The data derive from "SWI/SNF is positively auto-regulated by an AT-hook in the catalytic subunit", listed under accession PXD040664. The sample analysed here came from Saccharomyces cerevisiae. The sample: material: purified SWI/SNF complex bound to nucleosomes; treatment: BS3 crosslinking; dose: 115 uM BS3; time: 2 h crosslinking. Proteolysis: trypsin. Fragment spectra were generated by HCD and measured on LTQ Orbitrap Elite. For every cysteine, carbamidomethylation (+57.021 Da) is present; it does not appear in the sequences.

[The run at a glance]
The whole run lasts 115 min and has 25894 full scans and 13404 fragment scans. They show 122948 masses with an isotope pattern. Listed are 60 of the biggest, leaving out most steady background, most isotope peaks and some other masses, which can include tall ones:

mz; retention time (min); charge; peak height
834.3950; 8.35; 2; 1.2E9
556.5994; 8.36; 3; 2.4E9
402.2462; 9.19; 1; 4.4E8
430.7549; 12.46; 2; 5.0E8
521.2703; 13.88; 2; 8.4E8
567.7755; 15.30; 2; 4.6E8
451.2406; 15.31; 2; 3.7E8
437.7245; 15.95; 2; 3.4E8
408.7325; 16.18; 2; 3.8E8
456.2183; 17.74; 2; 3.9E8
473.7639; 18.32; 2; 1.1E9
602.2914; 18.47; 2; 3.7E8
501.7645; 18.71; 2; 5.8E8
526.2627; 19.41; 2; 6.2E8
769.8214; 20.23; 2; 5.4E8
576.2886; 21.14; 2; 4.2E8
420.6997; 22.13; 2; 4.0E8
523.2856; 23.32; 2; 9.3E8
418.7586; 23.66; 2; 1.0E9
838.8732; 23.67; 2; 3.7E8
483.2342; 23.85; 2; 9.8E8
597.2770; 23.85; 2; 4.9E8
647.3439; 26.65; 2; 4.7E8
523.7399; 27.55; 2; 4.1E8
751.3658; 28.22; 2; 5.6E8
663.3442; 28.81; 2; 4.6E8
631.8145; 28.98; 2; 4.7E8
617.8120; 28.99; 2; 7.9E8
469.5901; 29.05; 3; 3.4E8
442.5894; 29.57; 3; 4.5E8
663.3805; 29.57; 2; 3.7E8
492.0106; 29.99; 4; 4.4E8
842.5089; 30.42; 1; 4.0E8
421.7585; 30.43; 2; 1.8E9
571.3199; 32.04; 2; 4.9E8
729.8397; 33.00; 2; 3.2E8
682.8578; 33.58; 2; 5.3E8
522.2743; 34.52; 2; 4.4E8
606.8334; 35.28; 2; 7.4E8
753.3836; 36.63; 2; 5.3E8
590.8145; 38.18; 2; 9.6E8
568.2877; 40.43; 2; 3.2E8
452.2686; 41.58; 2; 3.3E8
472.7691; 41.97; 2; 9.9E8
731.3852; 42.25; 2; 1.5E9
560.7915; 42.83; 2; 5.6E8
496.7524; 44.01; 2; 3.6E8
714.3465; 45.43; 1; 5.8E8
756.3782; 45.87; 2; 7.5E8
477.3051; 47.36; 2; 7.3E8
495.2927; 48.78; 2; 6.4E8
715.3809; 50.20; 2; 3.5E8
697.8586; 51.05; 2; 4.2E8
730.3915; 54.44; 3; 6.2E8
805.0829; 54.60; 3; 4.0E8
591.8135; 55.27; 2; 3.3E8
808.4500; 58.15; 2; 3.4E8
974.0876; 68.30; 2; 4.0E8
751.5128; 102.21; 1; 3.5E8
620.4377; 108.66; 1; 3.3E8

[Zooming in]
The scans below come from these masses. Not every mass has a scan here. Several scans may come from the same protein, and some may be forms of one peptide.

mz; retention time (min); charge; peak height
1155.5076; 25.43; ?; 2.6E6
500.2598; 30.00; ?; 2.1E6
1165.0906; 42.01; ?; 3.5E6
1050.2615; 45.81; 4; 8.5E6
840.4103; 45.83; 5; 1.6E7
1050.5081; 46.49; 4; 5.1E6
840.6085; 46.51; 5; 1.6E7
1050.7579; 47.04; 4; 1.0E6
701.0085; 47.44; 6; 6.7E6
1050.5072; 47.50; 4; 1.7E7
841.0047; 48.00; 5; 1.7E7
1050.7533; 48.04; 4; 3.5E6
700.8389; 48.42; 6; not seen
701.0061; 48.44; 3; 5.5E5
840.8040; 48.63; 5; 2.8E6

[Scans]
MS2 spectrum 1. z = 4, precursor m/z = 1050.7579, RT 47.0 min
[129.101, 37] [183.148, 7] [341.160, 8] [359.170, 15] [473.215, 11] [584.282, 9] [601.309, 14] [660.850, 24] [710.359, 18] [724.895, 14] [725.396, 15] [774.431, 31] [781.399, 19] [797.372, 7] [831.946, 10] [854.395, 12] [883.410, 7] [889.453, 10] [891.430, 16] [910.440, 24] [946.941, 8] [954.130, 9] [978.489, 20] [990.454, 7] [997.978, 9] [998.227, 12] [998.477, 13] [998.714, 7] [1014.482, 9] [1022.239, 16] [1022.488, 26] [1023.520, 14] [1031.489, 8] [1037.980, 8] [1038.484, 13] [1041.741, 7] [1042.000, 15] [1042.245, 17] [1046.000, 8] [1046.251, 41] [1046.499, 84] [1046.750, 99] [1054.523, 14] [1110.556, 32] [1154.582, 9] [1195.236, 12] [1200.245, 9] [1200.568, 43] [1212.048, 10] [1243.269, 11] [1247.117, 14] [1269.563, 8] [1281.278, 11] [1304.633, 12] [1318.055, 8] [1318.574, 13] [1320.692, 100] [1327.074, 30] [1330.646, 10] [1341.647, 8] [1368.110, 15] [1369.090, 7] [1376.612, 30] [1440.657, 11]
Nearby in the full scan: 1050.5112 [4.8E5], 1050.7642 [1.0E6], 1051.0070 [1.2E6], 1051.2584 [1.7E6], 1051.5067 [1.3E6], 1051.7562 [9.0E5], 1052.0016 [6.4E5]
Potential peptides:
* NPFNKPNIETGENHN[Deamidated]GQSISNEN[Deamidated]DVKPISIEAPQFYR: 80%
* NPFNKPNIETGEN[Deamidated]HNGQSISNEN[Deamidated]DVKPISIEAPQFYR: 10%
From: SWI/SNF complex subunit SWI3 (SWI3, P32591)
What each peak is (best match):
mz,ion
1320.692,y11
1046.750,precursor-NH3^4+ isotope
1046.499,precursor-NH3^4+
1200.568,y32^3+
1046.251,precursor-H2O^4+
1110.556,y9
774.431,y13^2+
1327.074,b24^2+
1376.612,b25^2+
1022.488,y36^4+ isotope
660.850,y11^2+
910.440,y7
781.399,y6
710.359,y5
1022.239,y36^4+
359.170,b3
725.396,y12^2+ isotope
1368.110,b25-NH3^2+
1054.523,b9
1247.117,y22^2+
1023.520,y8
601.309,b5
724.895,y12^2+
1318.574,b24-NH3^2+
1038.484,b19-NH3^2+
998.477,y35^4+ 2nd isotope
998.227,y35^4+ isotope
854.395,b15^2+
1304.633,y23^2+
473.215,b4
1281.278,y34^3+
1243.269,y33^3+
1440.657,b26^2+
1212.048,b22^2+
831.946,y14^2+
889.453,y15^2+
1154.582,y20^2+
997.978,y35^4+
584.282,b5-NH3
1037.980,b19-H2O^2+
341.160,b3-H2O
1269.563,b23^2+
1046.000,y18-NH3^2+
1318.055,b24-H2O^2+
946.941,b17^2+
1341.647,b12
990.454,b18^2+

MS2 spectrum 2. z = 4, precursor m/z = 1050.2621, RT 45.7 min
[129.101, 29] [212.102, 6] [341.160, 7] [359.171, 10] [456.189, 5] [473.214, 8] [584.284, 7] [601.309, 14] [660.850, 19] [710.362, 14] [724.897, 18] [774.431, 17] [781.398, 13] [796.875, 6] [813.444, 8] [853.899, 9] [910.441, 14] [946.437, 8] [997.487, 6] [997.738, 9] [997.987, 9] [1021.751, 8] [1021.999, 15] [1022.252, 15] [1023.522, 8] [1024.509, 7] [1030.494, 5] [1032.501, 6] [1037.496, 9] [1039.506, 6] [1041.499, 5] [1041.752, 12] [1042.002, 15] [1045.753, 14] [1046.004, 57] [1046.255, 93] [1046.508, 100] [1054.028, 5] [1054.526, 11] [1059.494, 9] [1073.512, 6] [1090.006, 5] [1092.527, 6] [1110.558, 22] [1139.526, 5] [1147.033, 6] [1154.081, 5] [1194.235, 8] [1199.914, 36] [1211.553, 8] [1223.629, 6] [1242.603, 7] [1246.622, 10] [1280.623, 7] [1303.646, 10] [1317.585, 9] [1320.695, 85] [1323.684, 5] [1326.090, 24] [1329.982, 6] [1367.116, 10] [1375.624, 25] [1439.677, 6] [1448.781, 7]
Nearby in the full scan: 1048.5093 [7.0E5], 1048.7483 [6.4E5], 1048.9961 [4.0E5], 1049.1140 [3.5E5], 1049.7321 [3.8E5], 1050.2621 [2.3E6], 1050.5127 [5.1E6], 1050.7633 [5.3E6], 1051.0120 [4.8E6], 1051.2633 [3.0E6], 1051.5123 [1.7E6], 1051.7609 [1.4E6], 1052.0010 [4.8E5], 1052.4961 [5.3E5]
Potential peptides:
* NPFNKPNIETGENHNGQSISNENDVKPISIEAPQFYR: 99%
From: SWI/SNF complex subunit SWI3 (SWI3, P32591)
What each peak is:
mz,ion
1046.508,precursor-NH3^4+ 2nd isotope
1046.255,precursor-NH3^4+ isotope
1320.695,y11
1046.004,precursor-NH3^4+
1199.914,y32^3+
1375.624,b25^2+
1326.090,b24^2+
1110.558,y9
660.850,y11^2+
724.897,y12^2+
774.431,y13^2+
1021.999,y36^4+ isotope
1022.252,y36^4+ 2nd isotope
710.362,y5
1045.753,precursor-H2O^4+
910.441,y7
601.309,b5
781.398,y6
1054.526,b9
359.171,b3
1303.646,y23^2+
1367.116,b25-NH3^2+
1246.622,y22^2+
997.987,y35^4+ 2nd isotope
1037.496,b9-NH3
997.738,y35^4+ isotope
853.899,b15^2+
1317.585,b24-NH3^2+
1023.522,y8
1021.751,y36^4+
473.214,b4
946.437,b17^2+
1211.553,b22^2+
1242.603,y33^3+
584.284,b5-NH3
1448.781,y12
1280.623,y34^3+
341.160,b3-H2O
212.102,b2
1439.677,b26^2+
997.487,y35^4+
1147.033,b21^2+
796.875,b14^2+
1223.629,y10
1154.081,y20^2+
1090.006,b20^2+
456.189,b4-NH3
1054.028,y18^2+

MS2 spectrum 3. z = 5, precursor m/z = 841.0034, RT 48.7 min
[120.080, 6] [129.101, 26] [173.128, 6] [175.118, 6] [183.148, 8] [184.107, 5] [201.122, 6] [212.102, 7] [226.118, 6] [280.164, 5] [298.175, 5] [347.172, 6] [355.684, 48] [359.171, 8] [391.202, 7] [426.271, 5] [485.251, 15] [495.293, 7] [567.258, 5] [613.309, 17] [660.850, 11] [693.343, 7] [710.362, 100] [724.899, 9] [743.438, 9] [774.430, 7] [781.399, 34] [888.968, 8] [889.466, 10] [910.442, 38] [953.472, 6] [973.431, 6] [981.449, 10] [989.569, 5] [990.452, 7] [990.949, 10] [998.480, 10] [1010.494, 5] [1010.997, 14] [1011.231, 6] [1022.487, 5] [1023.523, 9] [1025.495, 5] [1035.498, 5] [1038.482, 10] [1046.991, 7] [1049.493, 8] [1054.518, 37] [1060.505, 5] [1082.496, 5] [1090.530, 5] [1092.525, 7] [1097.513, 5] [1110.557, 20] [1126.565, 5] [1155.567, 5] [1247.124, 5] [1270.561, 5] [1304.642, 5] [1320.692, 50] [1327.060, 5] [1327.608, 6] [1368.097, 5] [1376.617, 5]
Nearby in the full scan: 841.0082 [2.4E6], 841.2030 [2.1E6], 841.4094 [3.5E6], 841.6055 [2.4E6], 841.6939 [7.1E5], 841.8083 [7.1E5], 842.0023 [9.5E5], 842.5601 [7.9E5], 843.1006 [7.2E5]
Potential peptides:
* NPFNKPNIETGENHN[Deamidated]GQSISNENDVKPISIEAPQFYR isolated at M+2: 50%
* NPFNKPNIETGENHNGQSISN[Deamidated]ENDVKPISIEAPQFYR isolated at M+2: 15%
* NPFNKPNIETGEN[Deamidated]HNGQSISNENDVKPISIEAPQFYR isolated at M+2: 10%
* NPFNKPNIETGENHNGQ[Deamidated]SISNENDVKPISIEAPQFYR isolated at M+2: 5%
* none of these: 20%
From: SWI/SNF complex subunit SWI3 (SWI3, P32591), if the peptide is right
What each peak is (best match):
mz,ion
710.362,y5
1320.692,y11
355.684,y5^2+
910.442,y7
1054.518,b9
781.399,y6
1110.557,y9
613.309,y4
485.251,y3
660.850,y11^2+
981.449,b18-H2O^2+
990.949,b18^2+ isotope
889.466,y15^2+ isotope
1038.482,b19-NH3^2+
1023.523,y8
724.899,y12^2+
888.968,y15^2+
359.171,b3
990.452,b18^2+
1046.991,b19^2+
693.343,y5-NH3
391.202,y6^2+
212.102,b2
774.430,y13^2+
173.128,int SI-CO
120.080,immonium F
226.118,int PQ
201.122,int SI
347.172,y5-NH3^2+
175.118,y1
426.271,int KPIS
1155.567,b10
280.164,int PIS-H2O
298.175,int PIS
184.107,a2

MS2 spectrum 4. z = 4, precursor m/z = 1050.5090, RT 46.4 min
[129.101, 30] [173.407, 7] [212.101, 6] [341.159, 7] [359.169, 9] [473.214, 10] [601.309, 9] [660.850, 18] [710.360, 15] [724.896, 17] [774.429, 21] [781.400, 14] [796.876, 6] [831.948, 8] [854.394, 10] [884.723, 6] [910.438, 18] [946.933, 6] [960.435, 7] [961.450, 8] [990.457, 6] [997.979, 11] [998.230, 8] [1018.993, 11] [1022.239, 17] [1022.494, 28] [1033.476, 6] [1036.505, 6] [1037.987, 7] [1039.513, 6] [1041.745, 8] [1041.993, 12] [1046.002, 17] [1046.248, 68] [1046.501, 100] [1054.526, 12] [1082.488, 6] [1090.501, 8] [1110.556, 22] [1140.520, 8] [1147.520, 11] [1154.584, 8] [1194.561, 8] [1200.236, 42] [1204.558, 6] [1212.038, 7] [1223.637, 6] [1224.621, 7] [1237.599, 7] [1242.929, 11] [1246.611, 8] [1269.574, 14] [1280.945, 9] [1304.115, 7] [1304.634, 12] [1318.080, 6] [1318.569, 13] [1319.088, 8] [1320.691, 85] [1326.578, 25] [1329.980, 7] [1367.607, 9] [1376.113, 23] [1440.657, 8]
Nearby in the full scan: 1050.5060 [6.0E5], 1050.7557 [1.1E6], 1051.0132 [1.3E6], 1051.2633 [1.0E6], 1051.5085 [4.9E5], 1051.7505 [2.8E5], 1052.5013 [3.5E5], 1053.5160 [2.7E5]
Compared with scan 2, this peptide measures about 0.99 Da heavier. Shared peaks include that scan's y7, y9, y10, y11, y11^2+, y12^2+, y13^2+ and y22^2+. Moved by the same mass, divided by the ion's charge: that scan's b15^2+ to 854.394, b17^2+ to 946.933, b20^2+ to 1090.501, b21^2+ to 1147.520, b22^2+ to 1212.038.
Potential peptides:
* NPFNKPNIETGENHN[Deamidated]GQSISNENDVKPISIEAPQFYR: 90%
From: SWI/SNF complex subunit SWI3 (SWI3, P32591)
What each peak is:
mz,ion
1046.501,precursor-NH3^4+ isotope
1320.691,y11
1046.248,precursor-NH3^4+
1200.236,y32^3+
1326.578,b24^2+
1376.113,b25^2+
1110.556,y9
774.429,y13^2+
660.850,y11^2+
910.438,y7
724.896,y12^2+
1046.002,precursor-H2O^4+
710.360,y5
781.400,y6
1054.526,b9
1242.929,y33^3+
1147.520,b21^2+
473.214,b4
854.394,b15^2+
1367.607,b25-NH3^2+
359.169,b3
1280.945,y34^3+
601.309,b5
1246.611,y22^2+
831.948,y14^2+
1090.501,b20^2+
1329.980,y35^3+
1037.987,b19-H2O^2+
341.159,b3-H2O
1237.599,y22-H2O^2+
960.435,b26^3+
1212.038,b22^2+
1318.080,b24-NH3^2+
1223.637,y10
946.933,b17^2+
212.101,b2
796.876,b14^2+
990.457,b18^2+
884.723,b24^3+
1036.505,b9-H2O

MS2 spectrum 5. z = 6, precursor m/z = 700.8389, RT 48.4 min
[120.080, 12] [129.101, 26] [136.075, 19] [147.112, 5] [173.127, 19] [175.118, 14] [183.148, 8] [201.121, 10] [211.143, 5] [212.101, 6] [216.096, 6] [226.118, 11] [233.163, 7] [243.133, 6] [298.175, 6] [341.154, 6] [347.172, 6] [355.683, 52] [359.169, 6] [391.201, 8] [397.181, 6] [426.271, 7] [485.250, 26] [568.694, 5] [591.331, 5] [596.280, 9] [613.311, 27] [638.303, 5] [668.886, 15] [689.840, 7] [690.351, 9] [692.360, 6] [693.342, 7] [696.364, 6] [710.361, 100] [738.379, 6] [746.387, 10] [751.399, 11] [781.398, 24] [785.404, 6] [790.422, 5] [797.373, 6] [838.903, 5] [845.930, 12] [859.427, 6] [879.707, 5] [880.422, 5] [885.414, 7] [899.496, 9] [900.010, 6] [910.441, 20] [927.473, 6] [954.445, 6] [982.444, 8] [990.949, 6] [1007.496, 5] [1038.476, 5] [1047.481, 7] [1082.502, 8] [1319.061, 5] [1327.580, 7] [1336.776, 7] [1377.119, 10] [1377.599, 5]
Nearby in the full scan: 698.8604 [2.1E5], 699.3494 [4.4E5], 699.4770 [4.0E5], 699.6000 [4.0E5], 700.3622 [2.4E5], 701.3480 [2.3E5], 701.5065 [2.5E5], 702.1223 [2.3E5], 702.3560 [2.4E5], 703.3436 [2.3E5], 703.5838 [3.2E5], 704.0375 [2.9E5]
Potential peptides:
* NPFNKPN[Deamidated]IETGENHN[Deamidated]GQSISNENDVKPISIEAPQFYR: 20%
* NPFN[Deamidated]KPNIETGENHN[Deamidated]GQSISNENDVKPISIEAPQFYR: 20%
* NPFNKPNIETGEN[Deamidated]HN[Deamidated]GQSISNENDVKPISIEAPQFYR: 15%
* none of these: 45%
From: SWI/SNF complex subunit SWI3 (SWI3, P32591), if the peptide is right
What each peak is (best match):
mz,ion
710.361,y5
355.683,y5^2+
613.311,y4
485.250,y3
781.398,y6
910.441,y7
136.075,immonium Y
173.127,int SI-CO
175.118,y1
120.080,immonium F
226.118,int PQ
201.121,int SI
596.280,y4-NH3
183.148,int PI-CO
391.201,y6^2+
982.444,b18-NH3^2+
1082.502,b20-NH3^2+
1047.481,b19^2+
693.342,y5-NH3
426.271,int KPIS
298.175,int PIS
359.169,b3
212.101,b2
216.096,int QS
341.154,b3-H2O
797.373,b14^2+
990.949,b18^2+
243.133,y3^2+
347.172,y5-NH3^2+
1038.476,b9-NH3
211.143,int PI

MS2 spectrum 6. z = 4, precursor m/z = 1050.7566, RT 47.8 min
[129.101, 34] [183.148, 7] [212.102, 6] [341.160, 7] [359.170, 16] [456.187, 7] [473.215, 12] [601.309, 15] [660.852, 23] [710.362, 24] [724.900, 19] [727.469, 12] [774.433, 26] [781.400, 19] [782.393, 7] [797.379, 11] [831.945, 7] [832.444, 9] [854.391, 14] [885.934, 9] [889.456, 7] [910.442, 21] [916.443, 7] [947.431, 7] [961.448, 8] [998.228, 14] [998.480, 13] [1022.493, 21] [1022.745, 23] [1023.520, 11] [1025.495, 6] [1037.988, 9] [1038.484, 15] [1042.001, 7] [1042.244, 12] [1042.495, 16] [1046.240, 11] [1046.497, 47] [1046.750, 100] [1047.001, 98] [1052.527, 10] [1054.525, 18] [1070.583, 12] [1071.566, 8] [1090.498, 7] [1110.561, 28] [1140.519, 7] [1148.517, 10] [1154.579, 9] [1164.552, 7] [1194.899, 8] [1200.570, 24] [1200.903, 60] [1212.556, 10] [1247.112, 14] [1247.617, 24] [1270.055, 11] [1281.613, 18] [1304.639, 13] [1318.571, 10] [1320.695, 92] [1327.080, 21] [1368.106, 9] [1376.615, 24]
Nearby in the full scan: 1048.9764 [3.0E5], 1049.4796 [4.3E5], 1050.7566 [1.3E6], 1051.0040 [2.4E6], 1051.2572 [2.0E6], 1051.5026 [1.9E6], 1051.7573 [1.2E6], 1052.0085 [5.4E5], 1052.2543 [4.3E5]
Compared with scan 4, this peptide measures about 0.99 Da heavier. Shared peaks include scan 4's y6, y7, y9, y11, y11^2+, y12^2+, y13^2+ and y14^2+. Moved by the same mass, divided by the ion's charge: that scan's b24^2+ to 1327.080, b25^2+ to 1376.615, y22^2+ to 1247.112, y32^3+ to 1200.570.
Potential peptides:
* NPFNKPNIETGENHN[Deamidated]GQSISNEN[Deamidated]DVKPISIEAPQFYR: 70%
* NPFNKPNIETGENHN[Deamidated]GQSISN[Deamidated]ENDVKPISIEAPQFYR: 10%
* NPFNKPNIETGEN[Deamidated]HNGQSISNEN[Deamidated]DVKPISIEAPQFYR: 5%
* NPFNKPN[Deamidated]IETGENHNGQSISNEN[Deamidated]DVKPISIEAPQFYR: 5%
From: SWI/SNF complex subunit SWI3 (SWI3, P32591)
What each peak is (best match):
mz,ion
1046.750,precursor-NH3^4+ isotope
1047.001,b19^2+
1320.695,y11
1200.903,y32^3+ isotope
1046.497,precursor-NH3^4+
1110.561,y9
774.433,y13^2+
1200.570,y32^3+
1376.615,b25^2+
1247.617,y22^2+ isotope
710.362,y5
660.852,y11^2+
910.442,y7
1327.080,b24^2+
781.400,y6
724.900,y12^2+
1054.525,b9
359.170,b3
1038.484,b19-NH3^2+
601.309,b5
854.391,b15^2+
1247.112,y22^2+
1304.639,y23^2+
473.215,b4
1023.520,y8
1046.240,precursor-H2O^4+
1318.571,b24-NH3^2+
1037.988,b19-H2O^2+
1368.106,b25-NH3^2+
832.444,y14^2+ isotope
1154.579,y20^2+
1090.498,b20^2+
889.456,y15^2+
831.945,y14^2+
456.187,b4-NH3
341.160,b3-H2O
212.102,b2

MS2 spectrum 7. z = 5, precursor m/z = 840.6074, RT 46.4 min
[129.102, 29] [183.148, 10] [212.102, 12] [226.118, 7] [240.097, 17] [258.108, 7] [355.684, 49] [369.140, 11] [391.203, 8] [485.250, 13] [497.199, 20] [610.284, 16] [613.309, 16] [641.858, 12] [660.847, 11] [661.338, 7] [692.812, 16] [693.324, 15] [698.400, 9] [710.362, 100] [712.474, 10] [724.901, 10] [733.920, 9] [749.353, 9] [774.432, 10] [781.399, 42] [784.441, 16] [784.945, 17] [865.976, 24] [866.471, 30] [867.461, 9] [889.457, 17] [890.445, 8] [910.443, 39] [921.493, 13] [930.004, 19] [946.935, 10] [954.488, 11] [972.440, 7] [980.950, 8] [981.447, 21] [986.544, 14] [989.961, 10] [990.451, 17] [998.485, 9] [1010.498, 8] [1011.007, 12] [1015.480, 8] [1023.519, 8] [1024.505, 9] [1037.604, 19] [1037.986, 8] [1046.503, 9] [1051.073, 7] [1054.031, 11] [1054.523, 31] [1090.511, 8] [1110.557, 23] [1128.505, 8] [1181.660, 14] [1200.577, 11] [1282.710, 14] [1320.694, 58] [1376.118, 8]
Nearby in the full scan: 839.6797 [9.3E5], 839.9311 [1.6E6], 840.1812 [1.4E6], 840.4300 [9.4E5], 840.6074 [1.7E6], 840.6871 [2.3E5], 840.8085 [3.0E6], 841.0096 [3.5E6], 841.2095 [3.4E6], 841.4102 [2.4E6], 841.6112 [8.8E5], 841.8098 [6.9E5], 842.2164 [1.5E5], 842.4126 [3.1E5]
The same neutral mass as scan 4, in a different charge state and at about the same time. Shared peaks include that scan's y5, y6, y7, y9, y11, y11^2+, y12^2+ and y13^2+.
Potential peptides:
* NPFNKPNIETGENHN[Deamidated]GQSISNENDVKPISIEAPQFYR: 65%
* NPFNKPNIETGEN[Deamidated]HNGQSISNENDVKPISIEAPQFYR: 10%
* none of these: 25%
From: SWI/SNF complex subunit SWI3 (SWI3, P32591), if the peptide is right
What each peak is (best match):
mz,ion
710.362,y5
1320.694,y11
355.684,y5^2+
781.399,y6
910.443,y7
1054.523,b9
1110.557,y9
981.447,b18-H2O^2+
990.451,b18^2+
613.309,y4
693.324,y5-NH3
485.250,y3
1011.007,y17^2+ isotope
212.102,b2
1054.031,y18^2+
660.847,y11^2+
724.901,y12^2+
946.935,b17^2+
774.432,y13^2+
1090.511,b20^2+
1037.986,b19-H2O^2+
1376.118,b25^2+
1015.480,y27^3+
1010.498,y17^2+
1023.519,y8
391.203,y6^2+
226.118,int PQ

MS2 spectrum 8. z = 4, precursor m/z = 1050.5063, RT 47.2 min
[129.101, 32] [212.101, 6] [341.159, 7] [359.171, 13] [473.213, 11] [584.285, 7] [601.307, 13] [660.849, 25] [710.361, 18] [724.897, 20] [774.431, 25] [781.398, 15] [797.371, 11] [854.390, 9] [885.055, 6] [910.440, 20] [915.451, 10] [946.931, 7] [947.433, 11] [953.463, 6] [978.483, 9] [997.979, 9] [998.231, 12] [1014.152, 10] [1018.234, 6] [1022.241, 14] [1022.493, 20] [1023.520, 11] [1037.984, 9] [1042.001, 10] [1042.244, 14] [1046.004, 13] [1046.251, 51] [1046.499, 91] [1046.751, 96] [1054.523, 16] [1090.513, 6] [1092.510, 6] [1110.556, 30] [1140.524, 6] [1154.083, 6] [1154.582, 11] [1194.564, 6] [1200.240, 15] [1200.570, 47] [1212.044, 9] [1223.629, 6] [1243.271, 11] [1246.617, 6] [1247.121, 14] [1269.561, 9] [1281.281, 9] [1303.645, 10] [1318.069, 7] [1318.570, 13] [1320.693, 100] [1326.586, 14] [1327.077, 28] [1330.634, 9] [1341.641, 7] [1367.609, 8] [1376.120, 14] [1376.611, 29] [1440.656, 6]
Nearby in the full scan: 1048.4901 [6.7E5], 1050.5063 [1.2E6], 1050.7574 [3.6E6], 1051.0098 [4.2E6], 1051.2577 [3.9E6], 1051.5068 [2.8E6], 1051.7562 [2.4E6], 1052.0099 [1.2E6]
Same precursor as scan 4. A modification may sit on another residue here, which would move the fragments between the two sites. Shared peaks include scan 4's y9, y10, y11, y11^2+, y12^2+, y13^2+, y22^2+ and y32^3+.
Potential peptides:
* NPFNKPNIETGEN[Deamidated]HNGQSISNENDVKPISIEAPQFYR: 75%
* NPFNKPNIETGENHN[Deamidated]GQSISNENDVKPISIEAPQFYR: 20%
From: SWI/SNF complex subunit SWI3 (SWI3, P32591)
What each peak is (best match):
mz,ion
1320.693,y11
1046.751,precursor-NH3^4+ 2nd isotope
1046.499,precursor-NH3^4+ isotope
1046.251,precursor-NH3^4+
1200.570,y32^3+ isotope
1110.556,y9
1376.611,b25^2+ isotope
1327.077,b24^2+ isotope
774.431,y13^2+
660.849,y11^2+
910.440,y7
724.897,y12^2+
710.361,y5
1054.523,b9
781.398,y6
1200.240,y32^3+
1376.120,b25^2+
1326.586,b24^2+
1247.121,y22^2+ isotope
1318.570,b24-NH3^2+ isotope
359.171,b3
1046.004,precursor-H2O^4+
601.307,b5
473.213,b4
1023.520,y8
797.371,b14^2+
1154.582,y20^2+ isotope
947.433,b17^2+ isotope
1303.645,y23^2+
1037.984,b19-H2O^2+
854.390,b15^2+
1212.044,b22^2+
1367.609,b25-NH3^2+
1341.641,b12
1318.069,b24-NH3^2+
341.159,b3-H2O
584.285,b5-NH3
946.931,b17^2+
1246.617,y22^2+
1154.083,y20^2+
212.101,b2
1223.629,y10
1090.513,b20^2+
953.463,y25^3+

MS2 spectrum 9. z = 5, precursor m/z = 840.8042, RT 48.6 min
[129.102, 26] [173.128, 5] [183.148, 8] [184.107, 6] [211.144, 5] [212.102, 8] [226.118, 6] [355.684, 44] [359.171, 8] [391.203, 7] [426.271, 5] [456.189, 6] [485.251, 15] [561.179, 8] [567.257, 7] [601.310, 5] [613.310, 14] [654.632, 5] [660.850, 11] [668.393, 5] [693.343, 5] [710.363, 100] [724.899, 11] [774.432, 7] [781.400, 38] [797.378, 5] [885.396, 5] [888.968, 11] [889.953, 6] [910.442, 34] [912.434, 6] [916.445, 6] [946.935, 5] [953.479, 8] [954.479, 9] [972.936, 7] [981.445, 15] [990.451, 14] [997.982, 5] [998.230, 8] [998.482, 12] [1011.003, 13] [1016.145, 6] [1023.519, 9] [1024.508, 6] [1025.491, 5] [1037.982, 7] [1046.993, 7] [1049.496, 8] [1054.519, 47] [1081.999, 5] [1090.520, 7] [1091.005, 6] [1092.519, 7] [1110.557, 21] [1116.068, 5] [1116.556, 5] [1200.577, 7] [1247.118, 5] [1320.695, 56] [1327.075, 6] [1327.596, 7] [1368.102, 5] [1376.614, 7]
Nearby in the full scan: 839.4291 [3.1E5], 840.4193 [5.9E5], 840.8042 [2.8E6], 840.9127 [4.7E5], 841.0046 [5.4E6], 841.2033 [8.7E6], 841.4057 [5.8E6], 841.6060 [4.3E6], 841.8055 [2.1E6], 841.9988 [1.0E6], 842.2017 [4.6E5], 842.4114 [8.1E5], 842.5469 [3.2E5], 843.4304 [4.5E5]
Potential peptides:
* NPFNKPN[Deamidated]IETGENHNGQSISN[Deamidated]ENDVKPISIEAPQFYR: 35%
* NPFNKPNIETGENHN[Deamidated]GQSISN[Deamidated]ENDVKPISIEAPQFYR: 30%
* NPFNKPNIETGEN[Deamidated]HNGQSISN[Deamidated]ENDVKPISIEAPQFYR: 10%
* none of these: 25%
From: SWI/SNF complex subunit SWI3 (SWI3, P32591), if the peptide is right
What each peak is (best match):
mz,ion
710.363,y5
1320.695,y11
1054.519,y18^2+
355.684,y5^2+
781.400,y6
910.442,y7
1110.557,y9
981.445,b18-H2O^2+
485.251,y3
613.310,y4
990.451,b18^2+
1011.003,y17^2+
888.968,y15^2+
724.899,y12^2+
660.850,y11^2+
1023.519,y8
212.102,b2
183.148,int PI-CO
359.171,b3
1200.577,y32^3+
1037.982,b19-H2O^2+
391.203,y6^2+
774.432,y13^2+
1376.614,b25^2+
1046.993,b19^2+
226.118,int PQ
184.107,a2
456.189,b4-NH3
1327.075,b24^2+
946.935,b17^2+
601.310,b5
1081.999,b20-NH3^2+
693.343,y5-NH3
426.271,int KPIS
1247.118,y22^2+
211.144,int PI
1368.102,b25-NH3^2+

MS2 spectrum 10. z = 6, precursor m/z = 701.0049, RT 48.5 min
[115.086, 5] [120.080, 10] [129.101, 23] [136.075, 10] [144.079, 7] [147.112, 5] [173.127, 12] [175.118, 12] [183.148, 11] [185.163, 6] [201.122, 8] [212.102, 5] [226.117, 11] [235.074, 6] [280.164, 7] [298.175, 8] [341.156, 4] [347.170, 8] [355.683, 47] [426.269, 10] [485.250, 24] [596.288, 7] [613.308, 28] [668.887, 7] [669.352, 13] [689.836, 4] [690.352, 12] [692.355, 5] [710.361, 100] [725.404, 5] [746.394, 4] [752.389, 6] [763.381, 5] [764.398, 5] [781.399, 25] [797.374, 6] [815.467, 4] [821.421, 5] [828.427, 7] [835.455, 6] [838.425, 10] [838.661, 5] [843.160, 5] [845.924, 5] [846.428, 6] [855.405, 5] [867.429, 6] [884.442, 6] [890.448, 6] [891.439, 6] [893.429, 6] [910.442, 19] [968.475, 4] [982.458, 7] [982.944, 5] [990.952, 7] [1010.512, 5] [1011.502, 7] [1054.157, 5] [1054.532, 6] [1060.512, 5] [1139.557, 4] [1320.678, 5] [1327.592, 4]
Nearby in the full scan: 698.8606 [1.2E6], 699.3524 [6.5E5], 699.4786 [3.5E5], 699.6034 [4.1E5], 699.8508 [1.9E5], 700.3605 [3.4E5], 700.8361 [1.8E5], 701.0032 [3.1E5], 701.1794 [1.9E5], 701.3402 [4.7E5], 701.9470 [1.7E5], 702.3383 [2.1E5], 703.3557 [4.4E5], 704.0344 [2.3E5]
Potential peptides:
* NPFNKPNIETGENHN[Deamidated]GQSISNENDVKPISIEAPQFYR isolated at M+2: 55%
* NPFNKPNIETGEN[Deamidated]HNGQSISNENDVKPISIEAPQFYR isolated at M+2: 20%
* NPFNKPNIETGENHNGQSISNENDVKPISIEAPQFYR isolated at M+3: 5%
* none of these: 20%
From: SWI/SNF complex subunit SWI3 (SWI3, P32591), if the peptide is right
What each peak is (best match):
mz,ion
710.361,y5
355.683,y5^2+
613.308,y4
781.399,y6
485.250,y3
910.442,y7
175.118,y1
173.127,int SI-CO
226.117,int PQ
426.269,int KPIS
136.075,immonium Y
120.080,immonium F
347.170,y5-NH3^2+
201.122,int SI
298.175,int PIS
280.164,int PIS-H2O
596.288,y4-NH3
1054.532,b9
212.102,b2
1320.678,y11
1010.512,y17^2+
341.156,b3-H2O

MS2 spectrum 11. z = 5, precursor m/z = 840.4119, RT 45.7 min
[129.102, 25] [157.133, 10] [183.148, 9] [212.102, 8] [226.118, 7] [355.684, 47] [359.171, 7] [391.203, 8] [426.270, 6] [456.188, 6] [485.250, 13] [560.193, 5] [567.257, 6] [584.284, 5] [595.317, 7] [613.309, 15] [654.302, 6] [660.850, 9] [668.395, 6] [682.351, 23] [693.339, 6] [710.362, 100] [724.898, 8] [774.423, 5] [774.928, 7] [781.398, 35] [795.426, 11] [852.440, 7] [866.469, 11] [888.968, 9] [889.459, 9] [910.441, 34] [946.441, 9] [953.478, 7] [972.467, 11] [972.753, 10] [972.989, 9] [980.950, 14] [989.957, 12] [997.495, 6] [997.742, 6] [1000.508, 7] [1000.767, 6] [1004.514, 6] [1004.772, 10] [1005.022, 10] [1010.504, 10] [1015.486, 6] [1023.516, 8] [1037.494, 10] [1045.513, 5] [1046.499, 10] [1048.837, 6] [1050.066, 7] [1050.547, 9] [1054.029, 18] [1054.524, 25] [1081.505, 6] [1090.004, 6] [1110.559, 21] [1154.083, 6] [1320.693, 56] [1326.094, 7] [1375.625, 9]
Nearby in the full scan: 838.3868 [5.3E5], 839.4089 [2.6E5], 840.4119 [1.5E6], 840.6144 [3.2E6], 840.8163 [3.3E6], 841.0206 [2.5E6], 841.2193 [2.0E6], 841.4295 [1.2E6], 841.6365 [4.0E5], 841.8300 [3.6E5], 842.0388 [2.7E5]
The same neutral mass as scan 2, in a different charge state and at about the same time. Shared peaks include that scan's y7, y8, y9, y11, y11^2+, y12^2+, y18^2+ and y20^2+.
Potential peptides:
* NPFNKPNIETGENHNGQSISNENDVKPISIEAPQFYR: 99%
From: SWI/SNF complex subunit SWI3 (SWI3, P32591)
What each peak is:
mz,ion
710.362,y5
1320.693,y11
355.684,y5^2+
781.398,y6
910.441,y7
1054.524,b9
1110.559,y9
1054.029,y18^2+
613.309,y4
980.950,b18-H2O^2+
485.250,y3
989.957,b18^2+
1037.494,b9-NH3
1010.504,y17^2+
1046.499,b19^2+
888.968,y15^2+
1375.625,b25^2+
946.441,b17^2+
660.850,y11^2+
724.898,y12^2+
212.102,b2
391.203,y6^2+
1023.516,y8
359.171,b3
226.118,int PQ
1326.094,b24^2+
426.270,int KPIS
1048.837,y28^3+
1090.004,b20^2+
1154.083,y20^2+
693.339,y5-NH3
1081.505,b20-NH3^2+
456.188,b4-NH3
1045.513,y18-NH3^2+
584.284,b5-NH3

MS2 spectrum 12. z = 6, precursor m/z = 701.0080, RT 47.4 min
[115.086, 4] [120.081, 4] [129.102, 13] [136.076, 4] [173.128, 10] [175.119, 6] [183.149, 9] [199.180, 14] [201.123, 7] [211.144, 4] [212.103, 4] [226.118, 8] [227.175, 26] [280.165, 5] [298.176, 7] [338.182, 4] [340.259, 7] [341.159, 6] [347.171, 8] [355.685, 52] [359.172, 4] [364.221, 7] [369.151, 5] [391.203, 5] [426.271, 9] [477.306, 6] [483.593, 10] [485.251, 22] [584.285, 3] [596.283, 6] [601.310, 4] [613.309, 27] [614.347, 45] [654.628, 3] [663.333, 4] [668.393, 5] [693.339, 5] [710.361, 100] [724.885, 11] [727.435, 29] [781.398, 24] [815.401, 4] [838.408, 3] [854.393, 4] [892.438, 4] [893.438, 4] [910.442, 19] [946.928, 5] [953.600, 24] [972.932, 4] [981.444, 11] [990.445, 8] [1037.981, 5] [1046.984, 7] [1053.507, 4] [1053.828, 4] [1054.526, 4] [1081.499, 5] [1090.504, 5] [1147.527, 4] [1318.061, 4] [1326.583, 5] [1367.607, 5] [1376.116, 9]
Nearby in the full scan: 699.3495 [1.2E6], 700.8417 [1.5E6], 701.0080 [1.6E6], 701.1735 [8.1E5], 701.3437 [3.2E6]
Potential peptides:
* NPFNKPNIETGENHN[Deamidated]GQSISNENDVKPISIEAPQFYR isolated at M+2: 70%
* NPFNKPNIETGEN[Deamidated]HNGQSISNENDVKPISIEAPQFYR isolated at M+2: 15%
* none of these: 15%
From: SWI/SNF complex subunit SWI3 (SWI3, P32591)
What each peak is (best match):
mz,ion
710.361,y5
355.685,y5^2+
613.309,y4
781.398,y6
485.251,y3
910.442,y7
981.444,b18-H2O^2+
173.128,int SI-CO
1376.116,b25^2+
183.149,int PI-CO
426.271,int KPIS
226.118,int PQ
990.445,b18^2+
347.171,y5-NH3^2+
298.176,int PIS
1046.984,b19^2+
201.123,int SI
596.283,y4-NH3
175.119,y1
341.159,b3-H2O
1090.504,b20^2+
1037.981,b19-H2O^2+
280.165,int PIS-H2O
1326.583,b24^2+
1367.607,b25-NH3^2+
391.203,y6^2+
1081.499,b20-H2O^2+
693.339,y5-NH3
946.928,b17^2+
1054.526,b9
1147.527,b21^2+
359.172,b3
893.438,y7-H2O isotope
892.438,y7-H2O
120.081,immonium F
212.103,b2
338.182,y2
211.144,int PI
601.310,b5
136.076,immonium Y
1318.061,b24-NH3^2+
854.393,b15^2+
584.285,b5-NH3

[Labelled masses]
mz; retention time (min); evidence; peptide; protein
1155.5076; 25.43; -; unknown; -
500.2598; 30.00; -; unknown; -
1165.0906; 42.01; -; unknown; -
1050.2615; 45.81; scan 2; NPFNKPNIETGENHNGQSISNENDVKPISIEAPQFYR; SWI3
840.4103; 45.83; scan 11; NPFNKPNIETGENHNGQSISNENDVKPISIEAPQFYR; SWI3
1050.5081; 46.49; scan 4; NPFNKPNIETGENHN[Deamidated]GQSISNENDVKPISIEAPQFYR; SWI3
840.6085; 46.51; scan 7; NPFNKPNIETGENHN[Deamidated]GQSISNENDVKPISIEAPQFYR (uncertain); SWI3, if the peptide is right
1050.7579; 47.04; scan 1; NPFNKPNIETGENHN[Deamidated]GQSISNEN[Deamidated]DVKPISIEAPQFYR (site uncertain); SWI3
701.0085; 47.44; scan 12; NPFNKPNIETGENHN[Deamidated]GQSISNENDVKPISIEAPQFYR isolated at M+2 (uncertain); SWI3
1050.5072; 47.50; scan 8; NPFNKPNIETGEN[Deamidated]HNGQSISNENDVKPISIEAPQFYR (site uncertain); SWI3
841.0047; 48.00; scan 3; NPFNKPNIETGENHN[Deamidated]GQSISNENDVKPISIEAPQFYR isolated at M+2 (uncertain); SWI3, if the peptide is right
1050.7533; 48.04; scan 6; NPFNKPNIETGENHN[Deamidated]GQSISNEN[Deamidated]DVKPISIEAPQFYR (site uncertain); SWI3
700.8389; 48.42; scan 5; NPFNKPN[Deamidated]IETGENHN[Deamidated]GQSISNENDVKPISIEAPQFYR (only a guess); SWI3, if the peptide is right
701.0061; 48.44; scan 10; NPFNKPNIETGENHN[Deamidated]GQSISNENDVKPISIEAPQFYR isolated at M+2 (uncertain); SWI3, if the peptide is right
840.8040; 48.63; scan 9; NPFNKPN[Deamidated]IETGENHNGQSISN[Deamidated]ENDVKPISIEAPQFYR (only a guess); SWI3, if the peptide is right